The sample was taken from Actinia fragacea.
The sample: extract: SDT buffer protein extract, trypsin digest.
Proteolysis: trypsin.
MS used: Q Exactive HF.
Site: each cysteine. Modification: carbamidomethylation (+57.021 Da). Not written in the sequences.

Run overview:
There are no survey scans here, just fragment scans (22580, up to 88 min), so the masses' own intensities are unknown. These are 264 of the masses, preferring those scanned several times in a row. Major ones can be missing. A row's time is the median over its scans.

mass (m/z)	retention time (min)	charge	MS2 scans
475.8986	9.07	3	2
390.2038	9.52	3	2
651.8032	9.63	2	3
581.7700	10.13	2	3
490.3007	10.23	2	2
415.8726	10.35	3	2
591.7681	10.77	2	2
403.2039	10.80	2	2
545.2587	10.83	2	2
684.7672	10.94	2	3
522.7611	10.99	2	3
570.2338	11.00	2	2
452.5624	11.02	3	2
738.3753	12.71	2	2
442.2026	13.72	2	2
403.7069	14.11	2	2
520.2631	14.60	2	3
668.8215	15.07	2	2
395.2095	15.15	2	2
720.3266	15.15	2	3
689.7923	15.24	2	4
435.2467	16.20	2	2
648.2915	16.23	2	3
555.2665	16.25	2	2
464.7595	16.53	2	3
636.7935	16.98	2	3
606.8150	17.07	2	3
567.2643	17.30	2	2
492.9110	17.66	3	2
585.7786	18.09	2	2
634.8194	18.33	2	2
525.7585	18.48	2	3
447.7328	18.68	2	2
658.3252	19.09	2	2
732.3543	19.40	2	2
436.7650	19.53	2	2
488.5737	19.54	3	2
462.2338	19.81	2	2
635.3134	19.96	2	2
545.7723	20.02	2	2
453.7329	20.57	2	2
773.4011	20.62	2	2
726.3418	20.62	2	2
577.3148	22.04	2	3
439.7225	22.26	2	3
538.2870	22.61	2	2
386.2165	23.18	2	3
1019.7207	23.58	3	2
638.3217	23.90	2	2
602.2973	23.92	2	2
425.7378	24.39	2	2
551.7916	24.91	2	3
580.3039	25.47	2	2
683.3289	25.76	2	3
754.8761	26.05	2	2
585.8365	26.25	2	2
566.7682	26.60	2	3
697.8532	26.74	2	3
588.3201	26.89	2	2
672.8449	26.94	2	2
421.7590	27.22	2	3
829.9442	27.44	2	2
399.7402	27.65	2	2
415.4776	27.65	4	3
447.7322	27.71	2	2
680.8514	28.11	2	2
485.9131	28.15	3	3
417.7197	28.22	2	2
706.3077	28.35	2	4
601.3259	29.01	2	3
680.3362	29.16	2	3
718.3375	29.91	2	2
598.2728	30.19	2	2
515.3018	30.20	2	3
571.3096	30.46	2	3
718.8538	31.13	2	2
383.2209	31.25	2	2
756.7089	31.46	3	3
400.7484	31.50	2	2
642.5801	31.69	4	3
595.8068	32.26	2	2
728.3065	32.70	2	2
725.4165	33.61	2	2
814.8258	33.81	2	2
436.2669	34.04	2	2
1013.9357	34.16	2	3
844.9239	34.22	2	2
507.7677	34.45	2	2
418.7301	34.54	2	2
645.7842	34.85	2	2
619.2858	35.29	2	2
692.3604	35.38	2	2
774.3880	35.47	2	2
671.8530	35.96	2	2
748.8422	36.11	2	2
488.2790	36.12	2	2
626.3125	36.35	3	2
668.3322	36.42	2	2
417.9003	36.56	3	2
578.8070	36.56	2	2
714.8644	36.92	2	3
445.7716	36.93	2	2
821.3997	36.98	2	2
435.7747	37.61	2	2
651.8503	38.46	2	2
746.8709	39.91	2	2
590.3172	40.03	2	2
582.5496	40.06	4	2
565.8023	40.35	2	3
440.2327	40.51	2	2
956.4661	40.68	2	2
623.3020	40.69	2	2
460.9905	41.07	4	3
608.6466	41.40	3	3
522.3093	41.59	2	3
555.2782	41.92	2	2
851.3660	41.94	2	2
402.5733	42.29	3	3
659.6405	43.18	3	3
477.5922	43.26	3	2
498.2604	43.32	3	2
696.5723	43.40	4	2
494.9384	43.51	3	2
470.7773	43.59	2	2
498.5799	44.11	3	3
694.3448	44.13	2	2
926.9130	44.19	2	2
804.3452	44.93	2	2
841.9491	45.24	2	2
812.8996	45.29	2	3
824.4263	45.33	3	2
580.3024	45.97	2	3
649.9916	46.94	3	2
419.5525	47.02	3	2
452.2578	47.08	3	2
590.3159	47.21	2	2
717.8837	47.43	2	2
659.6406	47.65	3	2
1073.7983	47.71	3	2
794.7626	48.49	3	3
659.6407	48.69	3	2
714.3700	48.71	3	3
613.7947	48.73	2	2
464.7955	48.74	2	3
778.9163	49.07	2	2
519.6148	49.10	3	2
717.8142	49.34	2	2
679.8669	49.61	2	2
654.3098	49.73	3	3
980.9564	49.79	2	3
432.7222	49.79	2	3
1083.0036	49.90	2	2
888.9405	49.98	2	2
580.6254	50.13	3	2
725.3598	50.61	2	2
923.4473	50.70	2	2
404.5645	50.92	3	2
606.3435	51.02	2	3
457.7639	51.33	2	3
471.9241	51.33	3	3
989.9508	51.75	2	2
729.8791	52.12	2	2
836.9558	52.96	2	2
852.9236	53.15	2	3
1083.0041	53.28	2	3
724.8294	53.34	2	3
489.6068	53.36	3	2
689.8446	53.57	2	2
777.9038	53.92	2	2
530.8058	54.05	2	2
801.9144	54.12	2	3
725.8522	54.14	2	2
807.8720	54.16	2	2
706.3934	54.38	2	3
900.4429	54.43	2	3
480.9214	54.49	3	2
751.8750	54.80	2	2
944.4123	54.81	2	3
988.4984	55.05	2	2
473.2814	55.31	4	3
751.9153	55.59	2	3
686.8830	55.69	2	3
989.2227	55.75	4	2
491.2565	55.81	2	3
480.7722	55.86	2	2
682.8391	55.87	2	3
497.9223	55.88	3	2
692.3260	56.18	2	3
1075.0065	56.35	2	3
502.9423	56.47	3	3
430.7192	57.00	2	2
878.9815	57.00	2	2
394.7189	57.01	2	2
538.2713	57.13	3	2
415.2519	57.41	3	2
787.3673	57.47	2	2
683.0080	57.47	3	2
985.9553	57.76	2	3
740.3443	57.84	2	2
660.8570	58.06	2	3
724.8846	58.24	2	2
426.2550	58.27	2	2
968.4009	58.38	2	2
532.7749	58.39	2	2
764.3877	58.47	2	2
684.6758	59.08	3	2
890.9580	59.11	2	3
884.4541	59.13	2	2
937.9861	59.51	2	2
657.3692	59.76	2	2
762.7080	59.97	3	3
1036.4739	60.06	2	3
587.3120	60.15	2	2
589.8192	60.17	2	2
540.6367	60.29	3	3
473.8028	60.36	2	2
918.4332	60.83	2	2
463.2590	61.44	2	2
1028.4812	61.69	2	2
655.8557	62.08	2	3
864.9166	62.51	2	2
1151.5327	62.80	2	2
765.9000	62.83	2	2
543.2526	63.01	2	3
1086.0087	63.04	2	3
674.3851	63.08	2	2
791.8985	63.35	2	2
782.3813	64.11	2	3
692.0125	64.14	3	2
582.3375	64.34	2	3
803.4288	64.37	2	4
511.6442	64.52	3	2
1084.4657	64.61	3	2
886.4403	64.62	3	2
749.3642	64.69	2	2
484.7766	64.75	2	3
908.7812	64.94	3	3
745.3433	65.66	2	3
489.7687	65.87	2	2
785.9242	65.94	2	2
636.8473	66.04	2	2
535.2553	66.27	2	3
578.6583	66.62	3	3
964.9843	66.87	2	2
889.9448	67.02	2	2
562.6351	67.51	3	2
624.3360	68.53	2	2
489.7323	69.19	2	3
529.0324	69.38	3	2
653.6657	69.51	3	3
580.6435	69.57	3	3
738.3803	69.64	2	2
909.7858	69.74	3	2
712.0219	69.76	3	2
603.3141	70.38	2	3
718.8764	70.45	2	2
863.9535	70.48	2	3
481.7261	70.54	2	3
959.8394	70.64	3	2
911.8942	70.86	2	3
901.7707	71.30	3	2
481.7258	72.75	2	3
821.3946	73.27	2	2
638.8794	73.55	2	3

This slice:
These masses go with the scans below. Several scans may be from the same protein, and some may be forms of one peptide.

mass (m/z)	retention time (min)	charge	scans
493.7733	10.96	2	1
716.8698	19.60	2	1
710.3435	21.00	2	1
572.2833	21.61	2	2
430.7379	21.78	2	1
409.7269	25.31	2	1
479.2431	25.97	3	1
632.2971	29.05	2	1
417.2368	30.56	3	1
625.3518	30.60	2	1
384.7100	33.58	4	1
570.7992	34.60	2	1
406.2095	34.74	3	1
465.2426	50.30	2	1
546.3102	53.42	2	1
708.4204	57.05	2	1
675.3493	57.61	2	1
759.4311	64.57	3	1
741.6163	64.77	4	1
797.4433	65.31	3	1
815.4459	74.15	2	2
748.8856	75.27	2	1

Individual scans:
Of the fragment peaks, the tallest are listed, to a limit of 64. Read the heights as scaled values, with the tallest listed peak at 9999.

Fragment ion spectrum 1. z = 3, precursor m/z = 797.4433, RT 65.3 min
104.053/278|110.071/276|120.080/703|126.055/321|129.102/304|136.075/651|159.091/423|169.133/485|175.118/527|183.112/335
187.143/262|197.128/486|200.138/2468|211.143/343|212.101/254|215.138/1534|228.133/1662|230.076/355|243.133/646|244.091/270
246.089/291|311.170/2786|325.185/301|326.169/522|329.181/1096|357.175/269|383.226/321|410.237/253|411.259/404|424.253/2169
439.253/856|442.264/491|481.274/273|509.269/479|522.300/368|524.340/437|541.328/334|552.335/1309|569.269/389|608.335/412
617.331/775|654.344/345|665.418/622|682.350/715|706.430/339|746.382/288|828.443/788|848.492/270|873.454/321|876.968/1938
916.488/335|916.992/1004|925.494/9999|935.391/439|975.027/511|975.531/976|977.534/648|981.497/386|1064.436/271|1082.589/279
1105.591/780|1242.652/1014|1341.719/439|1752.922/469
Annotation: 110.071: imm. H; 136.075: imm. Y; 169.133: int(VP-28); 175.118: y1; 187.143: int(LT-28); 197.128: int(VP); 200.138: a2; 215.138: int(LT); 228.133: b2; 243.133: int(LE); 311.170: b3-18; 329.181: b3; 357.175: int(NLE); 411.259: int(TIVP); 424.253: b4-18; 442.264: b4; 509.269: int(PPGSGI); 522.300: y4; 541.328: b5; 828.443: y15(2+); 876.968: y16(2+); 916.488: y17-18(2+); 925.494: y17(2+); 975.027: y18(2+); 975.531: y18(2+)+i; 977.534: y8; 1105.591: y9; 1242.652: y10; 1341.719: y11; 1752.922: y16
Possible sequences:
1. NLTIVPPGSGIVHQVNLEYLAR, probability 99%
Source protein: Cytoplasmic aconitate hydratase (LOC116308622, A0A6P8J4I9, Actinia tenebrosa)

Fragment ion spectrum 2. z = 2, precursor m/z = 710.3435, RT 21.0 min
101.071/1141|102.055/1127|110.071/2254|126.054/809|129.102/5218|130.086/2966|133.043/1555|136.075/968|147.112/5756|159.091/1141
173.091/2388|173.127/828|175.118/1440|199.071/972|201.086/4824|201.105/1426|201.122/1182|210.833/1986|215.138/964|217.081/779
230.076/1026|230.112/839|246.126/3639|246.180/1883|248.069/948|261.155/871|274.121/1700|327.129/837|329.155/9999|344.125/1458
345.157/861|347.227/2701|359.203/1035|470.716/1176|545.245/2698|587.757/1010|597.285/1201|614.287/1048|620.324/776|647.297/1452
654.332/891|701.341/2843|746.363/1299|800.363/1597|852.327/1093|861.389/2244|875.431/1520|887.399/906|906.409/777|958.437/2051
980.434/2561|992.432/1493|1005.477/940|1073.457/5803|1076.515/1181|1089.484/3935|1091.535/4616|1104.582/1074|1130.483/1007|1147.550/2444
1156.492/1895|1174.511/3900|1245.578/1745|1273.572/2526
Annotation: 129.102: y1-18; 130.086: y1-17; 147.112: y1; 159.091: imm. W; 173.127: int(TV-28); 199.071: int(DT-18); 201.122: int(TV); 217.081: int(DT); 246.180: y2; 329.155: b3; 345.157: int(WSA); 347.227: y3; 470.716: b9-18(2+); 587.757: b11(2+); 614.287: b6; 620.324: y6; 701.341: precursor-18(2+); 800.363: b7; 887.399: b8; 958.437: b9; 1073.457: b10; 1091.535: y10; 1156.492: b11-18; 1174.511: b11; 1245.578: y12-18; 1273.572: b12
Possible sequences:
1. RGDPSTWSADTVK, probability 99%
Source protein: Uncharacterized protein LOC116305227 (LOC116305227, A0A6P8IVF0, Actinia tenebrosa)

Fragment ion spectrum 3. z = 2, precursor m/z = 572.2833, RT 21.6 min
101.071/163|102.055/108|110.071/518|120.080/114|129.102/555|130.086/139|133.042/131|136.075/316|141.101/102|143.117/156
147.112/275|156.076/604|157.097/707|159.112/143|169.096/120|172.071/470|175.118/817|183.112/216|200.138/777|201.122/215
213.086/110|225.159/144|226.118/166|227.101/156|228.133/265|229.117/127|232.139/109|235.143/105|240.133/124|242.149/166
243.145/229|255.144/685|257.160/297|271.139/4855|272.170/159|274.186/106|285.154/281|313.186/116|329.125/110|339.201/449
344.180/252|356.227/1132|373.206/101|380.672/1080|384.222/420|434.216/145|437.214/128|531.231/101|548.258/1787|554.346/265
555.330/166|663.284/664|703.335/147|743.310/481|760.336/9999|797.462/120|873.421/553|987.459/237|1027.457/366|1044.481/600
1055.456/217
Annotation: 129.102: a2; 133.042: imm. C(cam); 157.097: b2; 172.071: int(GN); 175.118: y1; 200.138: int(NL-28); 213.086: int(PD); 228.133: int(NL); 243.145: a3; 257.160: y2-17; 271.139: b3; 274.186: y2; 285.154: int(GNL); 356.227: a4; 380.672: y6(2+); 384.222: b4; 434.216: y3; 437.214: y7(2+); 531.231: y4-17; 548.258: y4; 663.284: y5; 743.310: y6-17; 760.336: y6; 873.421: y7; 987.459: y8; 1027.457: y9-17; 1044.481: y9
Possible sequences:
1. VGNLPDNCVR, probability 99%
Source protein: RNA-binding protein lark-like isoform X1 (LOC116299349, A0A6P8I5L5, Actinia tenebrosa)

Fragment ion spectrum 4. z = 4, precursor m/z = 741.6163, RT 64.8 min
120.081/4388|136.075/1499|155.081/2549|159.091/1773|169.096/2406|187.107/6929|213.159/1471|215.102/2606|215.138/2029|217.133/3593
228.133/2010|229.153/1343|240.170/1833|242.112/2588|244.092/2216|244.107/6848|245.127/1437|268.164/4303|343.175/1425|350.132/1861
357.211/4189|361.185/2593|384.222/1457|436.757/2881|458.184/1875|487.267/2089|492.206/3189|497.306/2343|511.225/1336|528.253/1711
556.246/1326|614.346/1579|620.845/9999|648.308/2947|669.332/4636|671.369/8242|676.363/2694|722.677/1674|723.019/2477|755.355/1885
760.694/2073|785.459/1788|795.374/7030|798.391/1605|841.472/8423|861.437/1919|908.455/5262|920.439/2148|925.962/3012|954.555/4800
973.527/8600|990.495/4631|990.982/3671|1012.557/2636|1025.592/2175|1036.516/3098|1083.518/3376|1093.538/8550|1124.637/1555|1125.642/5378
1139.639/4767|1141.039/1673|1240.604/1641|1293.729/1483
Annotation: 120.081: imm. F; 159.091: imm. W; 187.107: a2; 215.102: b2; 245.127: y2-17; 436.757: y7(2+); 458.184: b4; 676.363: y11(2+); 722.677: y17(3+); 760.694: y18(3+); 798.391: b7; 861.437: y14(2+); 925.962: y15(2+); 990.495: y16(2+); 1083.518: y17(2+)
Possible sequences:
1. DVENILNWEENQQHNVEIPFRPSR, probability 90%
Source protein: Cytoplasmic aconitate hydratase (LOC116308622, A0A6P8J4I9, Actinia tenebrosa)

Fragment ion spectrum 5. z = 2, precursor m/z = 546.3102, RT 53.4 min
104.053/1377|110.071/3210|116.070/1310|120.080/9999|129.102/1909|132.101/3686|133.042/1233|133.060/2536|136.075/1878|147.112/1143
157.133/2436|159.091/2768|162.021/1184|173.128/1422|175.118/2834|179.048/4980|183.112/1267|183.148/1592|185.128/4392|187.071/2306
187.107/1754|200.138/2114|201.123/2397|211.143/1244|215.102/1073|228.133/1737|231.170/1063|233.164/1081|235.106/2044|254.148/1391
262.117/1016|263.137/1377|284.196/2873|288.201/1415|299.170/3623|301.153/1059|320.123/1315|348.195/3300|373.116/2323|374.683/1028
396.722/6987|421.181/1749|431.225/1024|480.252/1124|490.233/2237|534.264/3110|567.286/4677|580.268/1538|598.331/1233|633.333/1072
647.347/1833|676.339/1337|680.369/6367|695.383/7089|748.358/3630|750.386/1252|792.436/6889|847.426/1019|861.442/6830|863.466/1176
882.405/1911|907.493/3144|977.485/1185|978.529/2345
Annotation: 110.071: imm. H; 132.101: y1; 183.148: a2; 211.143: b2; 231.170: y2; 421.181: int(PAHD); 431.225: b8(2+); 534.264: b5; 633.333: int(PAHDIV); 647.347: b6; 861.442: b8; 863.466: y8-18; 978.529: y9
Possible sequences:
1. IPAHDIVDVL, probability 99%
Source protein: Uncharacterized protein LOC116305227 (LOC116305227, A0A6P8IVF0, Actinia tenebrosa)

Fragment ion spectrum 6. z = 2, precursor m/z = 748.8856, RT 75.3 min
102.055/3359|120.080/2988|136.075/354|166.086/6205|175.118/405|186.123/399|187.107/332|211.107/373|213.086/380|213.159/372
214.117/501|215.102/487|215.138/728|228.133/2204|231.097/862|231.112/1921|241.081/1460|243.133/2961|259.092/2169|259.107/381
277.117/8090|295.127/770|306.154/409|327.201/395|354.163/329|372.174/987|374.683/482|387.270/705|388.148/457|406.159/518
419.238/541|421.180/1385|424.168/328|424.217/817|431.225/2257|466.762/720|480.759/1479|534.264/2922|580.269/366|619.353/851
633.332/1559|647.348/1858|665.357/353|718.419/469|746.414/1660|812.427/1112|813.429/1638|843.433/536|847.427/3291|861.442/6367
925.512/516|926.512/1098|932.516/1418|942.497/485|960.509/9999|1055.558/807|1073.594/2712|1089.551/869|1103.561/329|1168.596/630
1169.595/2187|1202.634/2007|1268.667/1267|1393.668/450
Relative to scan 5, this peptide measures about 405.15 Da heavier. Recurring here: scan 5's b5, b6, b8 and b8(2+).
Annotation: 102.055: imm. E; 120.080: imm. F; 166.086: y1; 187.107: int(VD-28); 213.159: int(IV); 215.102: int(VD); 215.138: int(LE-28); 231.097: int(EE-28); 241.081: int(EE-18); 243.133: int(LE); 259.092: int(EE); 277.117: y2-18; 295.127: y2; 306.154: int(PAH); 354.163: int(LEE-18); 372.174: int(LEE); 406.159: y3-18; 419.238: b4; 421.180: int(PAHD); 424.168: y3; 431.225: b8(2+); 480.759: b9(2+); 534.264: b5; 619.353: a6; 633.332: int(PAHDIV); 647.348: b6; 718.419: a7; 746.414: b7; 843.433: b8-18; 861.442: b8; 932.516: a9; 942.497: b9-18; 960.509: b9; 1073.594: b10; 1202.634: b11
Possible sequences:
1. IPAHDIVDVLEEF, probability 99%
Source protein: Uncharacterized protein LOC116305227 (LOC116305227, A0A6P8IVF0, Actinia tenebrosa)

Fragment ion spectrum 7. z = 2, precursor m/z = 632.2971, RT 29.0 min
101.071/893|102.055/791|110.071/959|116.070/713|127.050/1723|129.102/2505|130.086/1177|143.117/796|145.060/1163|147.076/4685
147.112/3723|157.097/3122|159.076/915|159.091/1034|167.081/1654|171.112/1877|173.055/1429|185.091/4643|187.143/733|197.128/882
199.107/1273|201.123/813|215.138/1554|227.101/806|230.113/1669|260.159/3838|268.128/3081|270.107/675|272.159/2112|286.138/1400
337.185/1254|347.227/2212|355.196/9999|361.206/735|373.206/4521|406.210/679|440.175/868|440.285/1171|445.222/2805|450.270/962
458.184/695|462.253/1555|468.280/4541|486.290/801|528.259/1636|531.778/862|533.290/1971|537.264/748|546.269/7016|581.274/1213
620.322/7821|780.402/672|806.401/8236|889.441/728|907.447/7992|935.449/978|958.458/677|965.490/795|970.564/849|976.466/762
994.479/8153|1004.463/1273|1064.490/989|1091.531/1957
Relative to scan 2, the neutral mass is about 156.09 Da lighter. Recurring here: that scan's y1, y3, y6 and y10. Shifted by that mass: scan 2's b6 to 458.184 (b5 here).
Annotation: 129.102: y1-18; 130.086: y1-17; 145.060: a2; 147.112: y1; 157.097: int(PS-28); 159.076: int(SA); 159.091: imm. W; 167.081: int(PS-18); 173.055: b2; 185.091: int(PS); 201.123: int(TV); 268.128: int(PST-18); 270.107: b3; 286.138: int(PST); 347.227: y3; 440.175: b5-18; 445.222: y4-17; 458.184: b5; 462.253: y4; 533.290: y5; 537.264: y10-18(2+); 546.269: y10(2+); 620.322: y6; 806.401: y7; 889.441: y8-18; 907.447: y8; 976.466: y9-18; 994.479: y9; 1091.531: y10
Possible sequences:
1. GDPSTWSADTVK, probability 99%
Source protein: Uncharacterized protein LOC116305227 (LOC116305227, A0A6P8IVF0, Actinia tenebrosa)

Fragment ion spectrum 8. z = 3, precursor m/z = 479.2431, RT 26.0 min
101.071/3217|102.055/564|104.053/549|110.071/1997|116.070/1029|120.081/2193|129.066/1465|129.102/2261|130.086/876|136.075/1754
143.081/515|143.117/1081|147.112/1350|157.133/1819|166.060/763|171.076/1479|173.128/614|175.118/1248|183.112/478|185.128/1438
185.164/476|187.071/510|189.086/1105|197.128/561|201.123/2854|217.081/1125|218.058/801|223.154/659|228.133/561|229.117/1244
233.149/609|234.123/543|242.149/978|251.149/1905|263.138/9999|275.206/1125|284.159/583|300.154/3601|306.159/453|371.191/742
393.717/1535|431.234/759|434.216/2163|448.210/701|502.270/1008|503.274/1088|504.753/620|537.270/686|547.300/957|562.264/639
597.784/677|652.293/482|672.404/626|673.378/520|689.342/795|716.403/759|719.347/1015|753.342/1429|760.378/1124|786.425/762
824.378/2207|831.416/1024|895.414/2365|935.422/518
Annotation: no assignments
Possible sequences: unknown

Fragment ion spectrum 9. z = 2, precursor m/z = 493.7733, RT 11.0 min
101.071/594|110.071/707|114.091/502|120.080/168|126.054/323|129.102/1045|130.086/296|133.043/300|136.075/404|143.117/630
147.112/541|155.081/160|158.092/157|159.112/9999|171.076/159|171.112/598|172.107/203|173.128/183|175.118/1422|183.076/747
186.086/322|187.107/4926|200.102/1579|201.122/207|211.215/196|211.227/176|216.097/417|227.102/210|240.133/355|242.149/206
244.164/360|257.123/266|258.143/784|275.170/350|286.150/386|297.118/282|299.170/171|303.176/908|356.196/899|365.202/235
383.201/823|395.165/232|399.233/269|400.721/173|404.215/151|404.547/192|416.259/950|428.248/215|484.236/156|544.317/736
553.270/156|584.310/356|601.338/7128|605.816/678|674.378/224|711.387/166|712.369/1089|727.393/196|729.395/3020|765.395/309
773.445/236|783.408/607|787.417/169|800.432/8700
Annotation: 101.071: imm. Q; 143.117: int(VA-28); 158.092: y1-17; 159.112: a2; 171.112: int(VA); 172.107: int(AQ-28); 175.118: y1; 186.086: int(QG); 187.107: b2; 200.102: int(AQ); 240.133: b3-18; 242.149: int(QI); 257.123: int(AQG); 258.143: b3; 286.150: y2-17; 299.170: int(VAQ); 303.176: y2; 365.202: y6(2+); 399.233: y3-17; 400.721: y7(2+); 416.259: y3; 544.317: y4; 553.270: b6-18; 584.310: y5-17; 601.338: y5; 712.369: y6-17; 729.395: y6; 783.408: y7-17; 800.432: y7
Possible sequences:
1. SVAQGQIQR, probability 99%
Source protein: Sodium/potassium/calcium exchanger 3-like (LOC116286356, A0A6P8H7I8, Actinia tenebrosa)

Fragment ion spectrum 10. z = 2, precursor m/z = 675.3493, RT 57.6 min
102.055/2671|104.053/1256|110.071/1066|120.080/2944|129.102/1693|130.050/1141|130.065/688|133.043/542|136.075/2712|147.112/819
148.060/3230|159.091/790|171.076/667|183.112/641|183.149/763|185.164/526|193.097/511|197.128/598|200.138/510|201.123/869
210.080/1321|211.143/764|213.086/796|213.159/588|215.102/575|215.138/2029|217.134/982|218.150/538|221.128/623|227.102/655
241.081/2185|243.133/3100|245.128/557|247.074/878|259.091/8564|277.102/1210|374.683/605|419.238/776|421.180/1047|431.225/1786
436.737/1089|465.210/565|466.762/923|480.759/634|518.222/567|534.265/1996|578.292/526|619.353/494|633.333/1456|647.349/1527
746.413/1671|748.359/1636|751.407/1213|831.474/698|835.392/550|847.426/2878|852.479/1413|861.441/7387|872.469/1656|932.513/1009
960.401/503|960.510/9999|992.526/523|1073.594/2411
Against scan 6, the neutral mass is about 147.07 Da lighter. Recurring here: that scan's b5, b6, b7, b8, b8(2+), b9, b9(2+) and b10. Shifted by that mass: that scan's y2 to 148.060 (y1 here), y3 to 277.102 (y2 here).
Annotation: 102.055: imm. E; 110.071: imm. H; 130.050: y1-18; 148.060: y1; 183.149: a2; 185.164: int(IV-28); 211.143: b2; 213.159: int(IV); 215.102: int(VD); 215.138: int(LE-28); 243.133: int(LE); 259.091: y2-18; 277.102: y2; 419.238: b4; 421.180: int(PAHD); 431.225: b8(2+); 480.759: b9(2+); 534.265: b5; 619.353: a6; 633.333: int(PAHDIV); 647.349: b6; 746.413: b7; 861.441: b8; 932.513: a9; 960.510: b9; 1073.594: b10
Possible sequences:
1. IPAHDIVDVLEE, probability 99%
Source protein: Uncharacterized protein LOC116305227 (LOC116305227, A0A6P8IVF0, Actinia tenebrosa)

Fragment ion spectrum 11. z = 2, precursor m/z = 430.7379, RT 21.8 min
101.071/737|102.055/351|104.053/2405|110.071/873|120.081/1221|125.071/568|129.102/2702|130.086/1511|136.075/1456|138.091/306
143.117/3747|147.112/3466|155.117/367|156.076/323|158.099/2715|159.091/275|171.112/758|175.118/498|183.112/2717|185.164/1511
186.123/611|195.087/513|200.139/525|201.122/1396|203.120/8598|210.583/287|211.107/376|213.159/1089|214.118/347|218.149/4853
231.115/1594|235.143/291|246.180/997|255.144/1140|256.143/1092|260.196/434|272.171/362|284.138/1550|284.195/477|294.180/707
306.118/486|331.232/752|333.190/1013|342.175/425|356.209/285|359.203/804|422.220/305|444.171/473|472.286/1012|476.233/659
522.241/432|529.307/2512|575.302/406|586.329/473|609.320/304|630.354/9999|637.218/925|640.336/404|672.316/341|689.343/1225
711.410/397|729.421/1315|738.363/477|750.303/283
Annotation: 104.053: imm. M; 175.118: y1; 203.120: a2; 231.115: b2; 255.144: y2-17; 272.171: y2; 342.175: y3-17; 356.209: y7-18(2+); 359.203: y3; 422.220: precursor-17(2+); 472.286: y4; 529.307: y5; 630.354: y6; 711.410: y7-18; 729.421: y7
Possible sequences:
1. MVTGLSPR, probability 99%
Source protein: Uncharacterized protein LOC116305227 (LOC116305227, A0A6P8IVF0, Actinia tenebrosa)

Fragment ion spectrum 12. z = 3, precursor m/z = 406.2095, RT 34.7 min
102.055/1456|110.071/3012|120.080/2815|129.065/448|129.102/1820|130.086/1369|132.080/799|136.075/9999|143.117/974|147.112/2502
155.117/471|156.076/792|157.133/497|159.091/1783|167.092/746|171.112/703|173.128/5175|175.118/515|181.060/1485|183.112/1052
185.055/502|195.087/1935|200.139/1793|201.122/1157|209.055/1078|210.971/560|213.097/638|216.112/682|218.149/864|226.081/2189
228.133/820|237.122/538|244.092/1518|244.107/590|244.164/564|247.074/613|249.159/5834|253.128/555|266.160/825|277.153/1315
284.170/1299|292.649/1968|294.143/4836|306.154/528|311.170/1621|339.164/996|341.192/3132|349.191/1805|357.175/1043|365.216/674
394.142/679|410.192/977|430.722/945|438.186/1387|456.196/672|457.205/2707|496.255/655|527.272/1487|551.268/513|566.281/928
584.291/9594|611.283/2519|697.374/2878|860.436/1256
Annotation: 102.055: a1; 110.071: imm. H; 129.102: y1-18; 130.086: y1-17; 136.075: imm. Y; 143.117: int(IG-28); 147.112: y1; 159.091: imm. W; 167.092: int(GH-28); 171.112: int(IG); 195.087: int(GH); 200.139: int(NI-28); 216.112: int(GW-28); 226.081: b2-18; 228.133: int(NI); 244.092: b2; 244.107: int(GW); 249.159: int(IY-28); 266.160: y2-18; 277.153: int(IY); 284.170: y2; 292.649: y5(2+); 339.164: b3-18; 341.192: y3; 349.191: y6(2+); 357.175: b3; 430.722: y7(2+); 438.186: int(GWGH); 527.272: y4; 584.291: y5; 697.374: y6; 860.436: y7
Possible sequences:
1. ENIYIGWGHK, probability 99%
Source protein: Radial spoke head protein 4 homolog A-like (LOC116306971, A0A6P8J0G5, Actinia tenebrosa)

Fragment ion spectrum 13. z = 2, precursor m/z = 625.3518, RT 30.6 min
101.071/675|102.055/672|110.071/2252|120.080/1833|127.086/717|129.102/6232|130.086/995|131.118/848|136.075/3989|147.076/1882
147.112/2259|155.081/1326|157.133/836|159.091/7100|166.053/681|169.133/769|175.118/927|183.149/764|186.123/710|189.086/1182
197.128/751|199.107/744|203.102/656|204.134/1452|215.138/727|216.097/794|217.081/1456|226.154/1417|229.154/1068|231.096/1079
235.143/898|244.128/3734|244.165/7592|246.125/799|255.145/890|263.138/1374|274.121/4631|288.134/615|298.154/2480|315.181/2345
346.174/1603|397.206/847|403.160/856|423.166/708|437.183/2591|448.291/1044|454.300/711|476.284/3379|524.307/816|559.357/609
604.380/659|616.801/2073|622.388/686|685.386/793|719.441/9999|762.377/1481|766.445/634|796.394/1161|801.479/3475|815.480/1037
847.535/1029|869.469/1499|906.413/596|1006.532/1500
Annotation: 102.055: imm. E; 129.102: y1-18; 130.086: y1-17; 147.112: y1; 159.091: imm. W; 189.086: a2; 217.081: b2; 226.154: y2-18; 244.165: y2; 403.160: b3; 454.300: y4; 476.284: int(PPAPI); 622.388: y6; 719.441: y7; 796.394: b7; 847.535: y8; 1006.532: b9
Possible sequences:
1. SEWKPPAPIPK, probability 99%
Source protein: Radial spoke head protein 4 homolog A-like (LOC116306971, A0A6P8J0G5, Actinia tenebrosa)

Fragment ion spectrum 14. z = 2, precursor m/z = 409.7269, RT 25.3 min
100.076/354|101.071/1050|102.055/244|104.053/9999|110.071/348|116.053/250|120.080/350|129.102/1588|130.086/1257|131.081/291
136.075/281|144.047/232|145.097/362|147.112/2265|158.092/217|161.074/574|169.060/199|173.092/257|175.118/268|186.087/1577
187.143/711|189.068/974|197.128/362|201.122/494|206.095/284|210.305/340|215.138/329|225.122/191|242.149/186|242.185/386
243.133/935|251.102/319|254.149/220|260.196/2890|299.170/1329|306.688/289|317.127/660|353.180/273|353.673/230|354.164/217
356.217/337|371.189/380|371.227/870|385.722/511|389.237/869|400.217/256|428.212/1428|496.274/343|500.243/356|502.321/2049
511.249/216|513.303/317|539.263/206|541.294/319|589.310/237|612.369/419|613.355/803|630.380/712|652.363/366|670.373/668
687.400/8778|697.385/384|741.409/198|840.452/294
Annotation: 101.071: imm. Q; 102.055: imm. E; 104.053: imm. M; 129.102: y1-18; 130.086: y1-17; 147.112: y1; 158.092: int(GQ-28); 161.074: a2; 186.087: int(GQ); 189.068: b2; 215.138: int(LE-28); 225.122: int(LE-18); 242.149: int(QL); 242.185: y2-18; 243.133: int(LE); 260.196: y2; 299.170: int(GQL); 306.688: y5-18(2+); 317.127: b3; 353.180: int(QLE-18); 356.217: int(LEL); 371.189: int(QLE); 371.227: y3-18; 389.237: y3; 428.212: int(GQLE); 502.321: y4; 612.369: y5-18; 613.355: y5-17; 630.380: y5; 670.373: y6-17; 687.400: y6
Possible sequences:
1. MGQLELK, probability 99%
Source protein: Uncharacterized protein LOC116305227 (LOC116305227, A0A6P8IVF0, Actinia tenebrosa)

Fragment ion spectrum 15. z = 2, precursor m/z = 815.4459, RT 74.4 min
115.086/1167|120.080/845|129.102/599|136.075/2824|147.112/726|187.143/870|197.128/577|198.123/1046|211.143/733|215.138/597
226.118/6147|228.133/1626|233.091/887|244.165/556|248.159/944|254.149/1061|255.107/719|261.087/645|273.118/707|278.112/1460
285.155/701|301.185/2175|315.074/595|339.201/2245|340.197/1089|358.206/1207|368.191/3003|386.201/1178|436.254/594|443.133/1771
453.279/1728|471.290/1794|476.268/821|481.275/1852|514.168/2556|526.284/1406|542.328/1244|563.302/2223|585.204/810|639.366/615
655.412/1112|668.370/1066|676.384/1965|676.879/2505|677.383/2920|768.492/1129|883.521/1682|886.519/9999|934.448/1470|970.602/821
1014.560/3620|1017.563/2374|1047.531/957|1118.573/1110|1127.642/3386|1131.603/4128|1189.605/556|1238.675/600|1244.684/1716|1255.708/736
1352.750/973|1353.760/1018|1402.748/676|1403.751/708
Annotation: 129.102: y1-18; 136.075: imm. Y; 147.112: y1; 228.133: int(GIG); 244.165: y2; 261.087: b2-17; 278.112: b2; 301.185: y3; 339.201: int(PQL); 471.290: y5; 542.328: y6; 655.412: y7; 668.370: y13-17(2+); 676.879: y13(2+); 677.383: y13(2+)+i; 768.492: y8; 883.521: y9; 1014.560: y10; 1127.642: y11; 1238.675: y12-17; 1255.708: y12; 1352.750: y13; 1353.760: y13+i
Possible sequences:
1. YNPQLMDLLAGIGPK, probability 90%
Source protein: Sodium/potassium/calcium exchanger 3-like (LOC116286356, A0A6P8H7I8, Actinia tenebrosa)

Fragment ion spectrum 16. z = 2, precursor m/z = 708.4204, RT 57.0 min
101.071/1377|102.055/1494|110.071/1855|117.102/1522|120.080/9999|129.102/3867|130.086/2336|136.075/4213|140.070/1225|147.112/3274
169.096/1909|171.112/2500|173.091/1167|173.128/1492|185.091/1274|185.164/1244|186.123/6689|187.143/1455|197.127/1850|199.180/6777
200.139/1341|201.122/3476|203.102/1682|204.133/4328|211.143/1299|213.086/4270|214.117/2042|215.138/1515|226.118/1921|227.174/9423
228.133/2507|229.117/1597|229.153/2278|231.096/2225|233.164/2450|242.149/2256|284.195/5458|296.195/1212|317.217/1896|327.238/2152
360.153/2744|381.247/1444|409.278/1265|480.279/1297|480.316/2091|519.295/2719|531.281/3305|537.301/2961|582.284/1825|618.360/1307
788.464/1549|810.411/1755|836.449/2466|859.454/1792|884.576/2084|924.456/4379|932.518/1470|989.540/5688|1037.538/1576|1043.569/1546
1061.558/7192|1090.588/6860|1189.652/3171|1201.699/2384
Annotation: 129.102: y1-18; 130.086: y1-17; 147.112: y1; 199.180: a2; 227.174: b2; 409.278: b4-18; 519.295: y5; 618.360: y6; 788.464: y8; 932.518: y10; 989.540: y11; 1090.588: y12; 1189.652: y13
Possible sequences:
1. ILVTGGSGLVGMAIK, probability 99%
Source protein: GDP-L-fucose synthase (LOC116294148, A0A6P8HY65, Actinia tenebrosa)
Likely also present: LGLAPQIQDLYGK/2 at m/z 708.40, with 171.112: b2; 204.133: y2; 284.195: b3; 480.279: y4; 836.449: y7; 1061.558: y9

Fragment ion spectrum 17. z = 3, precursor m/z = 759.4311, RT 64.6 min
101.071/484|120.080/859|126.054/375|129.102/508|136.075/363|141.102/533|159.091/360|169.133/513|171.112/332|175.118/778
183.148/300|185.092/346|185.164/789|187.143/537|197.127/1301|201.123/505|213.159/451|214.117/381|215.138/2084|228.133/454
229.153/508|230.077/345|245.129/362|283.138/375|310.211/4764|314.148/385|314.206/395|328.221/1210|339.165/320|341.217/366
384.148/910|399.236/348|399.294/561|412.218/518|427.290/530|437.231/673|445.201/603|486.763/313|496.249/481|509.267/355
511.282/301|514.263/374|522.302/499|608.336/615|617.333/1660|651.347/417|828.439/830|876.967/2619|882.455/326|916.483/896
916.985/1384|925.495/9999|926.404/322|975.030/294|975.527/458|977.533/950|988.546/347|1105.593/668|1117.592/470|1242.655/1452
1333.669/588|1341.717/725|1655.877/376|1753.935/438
Compared with scan 1, the neutral mass is about 114.04 Da lighter. Shared peaks include scan 1's y8, y9, y10, y11, y15(2+), y16(2+), y17(2+) and y18(2+). Moved by the same mass: scan 1's b3 to 215.138 (b2 here), b4 to 328.221 (b3 here), b5 to 427.290 (b4 here).
Annotation: 101.071: imm. Q; 136.075: imm. Y; 171.112: int(GI); 175.118: y1; 185.164: int(IV-28); 187.143: a2; 197.127: b2-18; 213.159: int(IV); 214.117: int(VN); 215.138: b2; 228.133: int(QV); 310.211: b3-18; 314.206: int(TIV); 328.221: b3; 339.165: int(PPGS); 399.294: a4; 412.218: int(PGSGI); 427.290: b4; 509.267: int(PPGSGI); 511.282: int(PGSGIV); 522.302: y4; 651.347: y5; 828.439: y15(2+); 876.967: y16(2+); 916.483: y17-18(2+); 916.985: y17-17(2+); 925.495: y17(2+); 975.030: y18(2+); 975.527: y18(2+)+i; 977.533: y8; 1105.593: y9; 1242.655: y10; 1341.717: y11; 1655.877: y15
Possible sequences:
1. LTIVPPGSGIVHQVNLEYLAR, probability 99%
Source protein: Cytoplasmic aconitate hydratase (LOC116308622, A0A6P8J4I9, Actinia tenebrosa)

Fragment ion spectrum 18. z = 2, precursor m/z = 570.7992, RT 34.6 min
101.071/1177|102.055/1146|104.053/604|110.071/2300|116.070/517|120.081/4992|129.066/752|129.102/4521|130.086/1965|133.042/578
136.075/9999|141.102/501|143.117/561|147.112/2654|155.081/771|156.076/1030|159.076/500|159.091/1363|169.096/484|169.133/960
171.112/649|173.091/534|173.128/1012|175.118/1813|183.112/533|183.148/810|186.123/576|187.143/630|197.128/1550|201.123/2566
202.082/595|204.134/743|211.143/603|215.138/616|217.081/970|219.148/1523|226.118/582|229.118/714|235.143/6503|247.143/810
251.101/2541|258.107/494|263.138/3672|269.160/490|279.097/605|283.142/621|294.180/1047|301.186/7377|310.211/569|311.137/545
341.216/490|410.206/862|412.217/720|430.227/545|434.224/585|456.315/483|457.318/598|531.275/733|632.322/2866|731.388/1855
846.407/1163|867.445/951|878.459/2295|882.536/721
Annotation: 102.055: imm. E; 120.081: imm. F; 129.102: y1-18; 130.086: y1-17; 136.075: imm. Y; 147.112: y1; 155.081: int(PG); 173.128: int(VT-28); 183.112: int(VT-18); 186.123: y2-18; 201.123: int(VT); 204.134: y2; 219.148: int(FV-28); 235.143: a2; 247.143: int(FV); 263.138: b2; 283.142: int(YF-28); 301.186: y3; 311.137: int(YF); 410.206: b3; 412.217: y4-18; 430.227: y4; 531.275: y5; 632.322: y6; 731.388: y7; 878.459: y8
Possible sequences:
1. VYFVTTEPGK, probability 99%
Source protein: Radial spoke head protein 4 homolog A-like (LOC116306971, A0A6P8J0G5, Actinia tenebrosa)

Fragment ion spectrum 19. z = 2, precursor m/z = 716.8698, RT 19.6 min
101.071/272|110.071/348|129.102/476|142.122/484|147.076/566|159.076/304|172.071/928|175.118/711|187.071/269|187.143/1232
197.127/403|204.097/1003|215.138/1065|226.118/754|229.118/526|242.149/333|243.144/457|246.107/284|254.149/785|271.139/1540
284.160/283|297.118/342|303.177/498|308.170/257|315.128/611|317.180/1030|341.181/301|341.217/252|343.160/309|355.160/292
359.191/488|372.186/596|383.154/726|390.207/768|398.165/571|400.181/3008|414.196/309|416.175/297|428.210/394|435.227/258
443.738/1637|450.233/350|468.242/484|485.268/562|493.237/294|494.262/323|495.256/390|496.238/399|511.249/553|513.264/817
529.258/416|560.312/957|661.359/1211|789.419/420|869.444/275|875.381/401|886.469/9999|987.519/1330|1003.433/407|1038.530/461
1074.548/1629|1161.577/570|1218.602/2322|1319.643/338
Annotation: 101.071: imm. Q; 159.076: int(TG); 175.118: y1; 187.143: a2; 197.127: b2-18; 215.138: b2; 226.118: int(PQ); 246.107: int(TGS); 254.149: b3-18; 303.177: y2; 341.181: b4-18; 359.191: b4; 390.207: y3; 414.196: int(STPQ); 428.210: b5-18; 435.227: y8-17(2+); 443.738: y8(2+); 494.262: y9(2+); 529.258: b6-18; 560.312: y5; 661.359: y6; 789.419: y7; 869.444: y8-17; 886.469: y8; 987.519: y9; 1074.548: y10; 1161.577: y11; 1218.602: y12; 1319.643: y13
Possible sequences:
1. LTGSSTPQTGLSQR, probability 99%
Source protein: Dynactin subunit 2-B-like (LOC116301145, A0A6P8IH23, Actinia tenebrosa)

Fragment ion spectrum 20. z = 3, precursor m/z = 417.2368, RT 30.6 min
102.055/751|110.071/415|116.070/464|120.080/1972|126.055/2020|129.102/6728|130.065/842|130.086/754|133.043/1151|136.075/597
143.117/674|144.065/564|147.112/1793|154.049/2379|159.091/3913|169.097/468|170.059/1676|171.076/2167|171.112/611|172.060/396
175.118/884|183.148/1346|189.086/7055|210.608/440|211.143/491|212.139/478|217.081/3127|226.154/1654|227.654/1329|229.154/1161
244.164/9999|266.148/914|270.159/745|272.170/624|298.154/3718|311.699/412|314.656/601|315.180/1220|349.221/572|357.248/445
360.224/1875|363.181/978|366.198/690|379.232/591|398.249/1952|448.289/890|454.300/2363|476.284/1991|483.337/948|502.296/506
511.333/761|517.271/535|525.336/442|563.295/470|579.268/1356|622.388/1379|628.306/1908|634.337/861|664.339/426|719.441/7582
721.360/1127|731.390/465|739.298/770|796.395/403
Same neutral mass as scan 13, at another charge and at about the same time. Shared peaks include that scan's b2, b7, y1, y2, y4, y6 and y7.
Annotation: 102.055: imm. E; 129.102: y1-18; 130.086: y1-17; 147.112: y1; 159.091: imm. W; 169.097: int(PA); 183.148: int(PI-28); 189.086: a2; 211.143: int(PI); 217.081: b2; 226.154: y2-18; 227.654: y4(2+); 244.164: y2; 266.148: int(PPA); 311.699: y6(2+); 314.656: b5(2+); 315.180: int(WK); 357.248: y3; 360.224: y7(2+); 363.181: b6(2+); 379.232: int(PAPI); 454.300: y4; 476.284: int(PPAPI); 525.336: y5; 622.388: y6; 628.306: b5; 719.441: y7; 796.395: b7
Possible sequences:
1. SEWKPPAPIPK, probability 99%
Source protein: Radial spoke head protein 4 homolog A-like (LOC116306971, A0A6P8J0G5, Actinia tenebrosa)

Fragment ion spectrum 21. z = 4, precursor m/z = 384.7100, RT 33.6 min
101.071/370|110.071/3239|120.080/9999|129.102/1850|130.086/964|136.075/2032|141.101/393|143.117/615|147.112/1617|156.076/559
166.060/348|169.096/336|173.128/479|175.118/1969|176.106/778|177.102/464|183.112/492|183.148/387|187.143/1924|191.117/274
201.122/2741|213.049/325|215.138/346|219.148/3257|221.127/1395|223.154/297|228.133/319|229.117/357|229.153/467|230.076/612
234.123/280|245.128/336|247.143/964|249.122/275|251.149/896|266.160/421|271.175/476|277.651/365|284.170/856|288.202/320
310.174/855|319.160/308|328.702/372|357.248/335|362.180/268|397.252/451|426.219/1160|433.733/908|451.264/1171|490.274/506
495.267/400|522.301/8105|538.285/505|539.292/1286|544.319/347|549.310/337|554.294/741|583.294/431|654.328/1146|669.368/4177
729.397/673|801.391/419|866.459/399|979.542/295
Annotation: 110.071: imm. H; 120.080: imm. F; 129.102: y1-18; 130.086: y1-17; 147.112: y1; 228.133: b2; 266.160: y2-18; 284.170: y2; 397.252: y3; 433.733: y7(2+); 490.274: y8(2+); 544.319: y4; 729.397: y6; 866.459: y7; 979.542: y8
Possible sequences:
1. INDNVLHNAFLHK picked at isotope +1, probability 98%
Source protein: GDP-L-fucose synthase (LOC116294148, A0A6P8HY65, Actinia tenebrosa)

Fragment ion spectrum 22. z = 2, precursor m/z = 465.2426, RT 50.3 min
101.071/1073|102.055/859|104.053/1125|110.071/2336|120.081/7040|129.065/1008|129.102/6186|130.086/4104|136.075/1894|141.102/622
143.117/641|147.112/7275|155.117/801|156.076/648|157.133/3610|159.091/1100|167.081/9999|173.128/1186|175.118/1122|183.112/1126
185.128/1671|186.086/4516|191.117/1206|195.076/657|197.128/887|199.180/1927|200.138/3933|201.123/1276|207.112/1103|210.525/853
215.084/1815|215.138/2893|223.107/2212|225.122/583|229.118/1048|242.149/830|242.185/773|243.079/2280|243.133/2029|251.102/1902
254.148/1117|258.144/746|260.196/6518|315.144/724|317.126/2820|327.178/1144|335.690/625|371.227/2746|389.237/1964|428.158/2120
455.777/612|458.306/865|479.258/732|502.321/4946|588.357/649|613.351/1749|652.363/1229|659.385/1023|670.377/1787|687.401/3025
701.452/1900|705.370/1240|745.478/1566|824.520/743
Compared with scan 14, this peptide measures about 111.03 Da heavier. Recurring here: scan 14's y1, y2, y3, y4 and y6. Shifted by that mass: scan 14's b3 to 428.158 (b4 here).
Annotation: 101.071: imm. Q; 102.055: imm. E; 104.053: imm. M; 129.102: y1-18; 130.086: y1-17; 147.112: y1; 215.084: a2; 242.185: y2-18; 243.079: b2; 260.196: y2; 317.126: int(MGQ); 335.690: y6-17(2+); 371.227: y3-18; 389.237: y3; 428.158: b4; 502.321: y4; 613.351: y5-17; 670.377: y6-17; 687.401: y6
Possible sequences:
1. [Gln->pyro-Glu]-QMGQLELK, probability 99%
Source protein: Uncharacterized protein LOC116305227 (LOC116305227, A0A6P8IVF0, Actinia tenebrosa)

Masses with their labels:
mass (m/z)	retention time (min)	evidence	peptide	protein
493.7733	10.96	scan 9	SVAQGQIQR	Sodium/potassium/calcium exchanger 3-like (A0A6P8H7I8)
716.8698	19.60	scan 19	LTGSSTPQTGLSQR	Dynactin subunit 2-B-like (A0A6P8IH23)
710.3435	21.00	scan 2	RGDPSTWSADTVK	Uncharacterized protein LOC116305227 (A0A6P8IVF0)
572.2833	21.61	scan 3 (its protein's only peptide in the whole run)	VGNLPDNCVR	RNA-binding protein lark-like isoform X1 (A0A6P8I5L5) (rests on one peptide)
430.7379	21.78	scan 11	MVTGLSPR	Uncharacterized protein LOC116305227 (A0A6P8IVF0)
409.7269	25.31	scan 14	MGQLELK	Uncharacterized protein LOC116305227 (A0A6P8IVF0)
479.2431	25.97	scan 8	no label	-
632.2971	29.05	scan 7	GDPSTWSADTVK	Uncharacterized protein LOC116305227 (A0A6P8IVF0)
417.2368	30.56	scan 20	SEWKPPAPIPK	Radial spoke head protein 4 homolog A-like (A0A6P8J0G5)
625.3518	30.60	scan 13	SEWKPPAPIPK	Radial spoke head protein 4 homolog A-like (A0A6P8J0G5)
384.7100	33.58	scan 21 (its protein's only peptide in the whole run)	INDNVLHNAFLHK picked at isotope +1	GDP-L-fucose synthase (A0A6P8HY65) (rests on one peptide)
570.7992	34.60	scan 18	VYFVTTEPGK	Radial spoke head protein 4 homolog A-like (A0A6P8J0G5)
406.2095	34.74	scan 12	ENIYIGWGHK	Radial spoke head protein 4 homolog A-like (A0A6P8J0G5)
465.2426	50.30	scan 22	[Gln->pyro-Glu]-QMGQLELK	Uncharacterized protein LOC116305227 (A0A6P8IVF0)
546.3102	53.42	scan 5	IPAHDIVDVL	Uncharacterized protein LOC116305227 (A0A6P8IVF0)
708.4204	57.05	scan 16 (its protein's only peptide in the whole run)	ILVTGGSGLVGMAIK	GDP-L-fucose synthase (A0A6P8HY65) (rests on one peptide)
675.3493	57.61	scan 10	IPAHDIVDVLEE	Uncharacterized protein LOC116305227 (A0A6P8IVF0)
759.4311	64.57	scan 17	LTIVPPGSGIVHQVNLEYLAR	Cytoplasmic aconitate hydratase (A0A6P8J4I9)
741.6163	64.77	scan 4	DVENILNWEENQQHNVEIPFRPSR	Cytoplasmic aconitate hydratase (A0A6P8J4I9)
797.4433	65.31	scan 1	NLTIVPPGSGIVHQVNLEYLAR	Cytoplasmic aconitate hydratase (A0A6P8J4I9)
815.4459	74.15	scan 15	YNPQLMDLLAGIGPK	Sodium/potassium/calcium exchanger 3-like (A0A6P8H7I8)
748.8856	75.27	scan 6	IPAHDIVDVLEEF	Uncharacterized protein LOC116305227 (A0A6P8IVF0)

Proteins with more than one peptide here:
- Scans 1, 4 and 17: 3 peptides of Cytoplasmic aconitate hydratase (LOC116308622, A0A6P8J4I9, Actinia tenebrosa). These scans cover residues 62-85 and 197-218 of its 813 residues.
- Scans 2, 5, 6, 7, 10, 11, 14 and 22: 8 peptides of Uncharacterized protein LOC116305227 (LOC116305227, A0A6P8IVF0, Actinia tenebrosa). These scans cover residues 167-179, 184-191, 585-597 and 664-671 of its 761 residues.
- Scans 9 and 15: 2 peptides of Sodium/potassium/calcium exchanger 3-like (LOC116286356, A0A6P8H7I8, Actinia tenebrosa). These scans cover residues 235-249 and 381-389 of its 688 residues.
- Scans 12, 13, 18 and 20: 3 peptides of Radial spoke head protein 4 homolog A-like (LOC116306971, A0A6P8J0G5, Actinia tenebrosa). These scans cover residues 205-215, 226-235 and 439-448 of its 510 residues.
- Scans 16 and 21: 2 peptides of GDP-L-fucose synthase (LOC116294148, A0A6P8HY65, Actinia tenebrosa). These scans cover residues 8-22 and 91-103 of its 319 residues.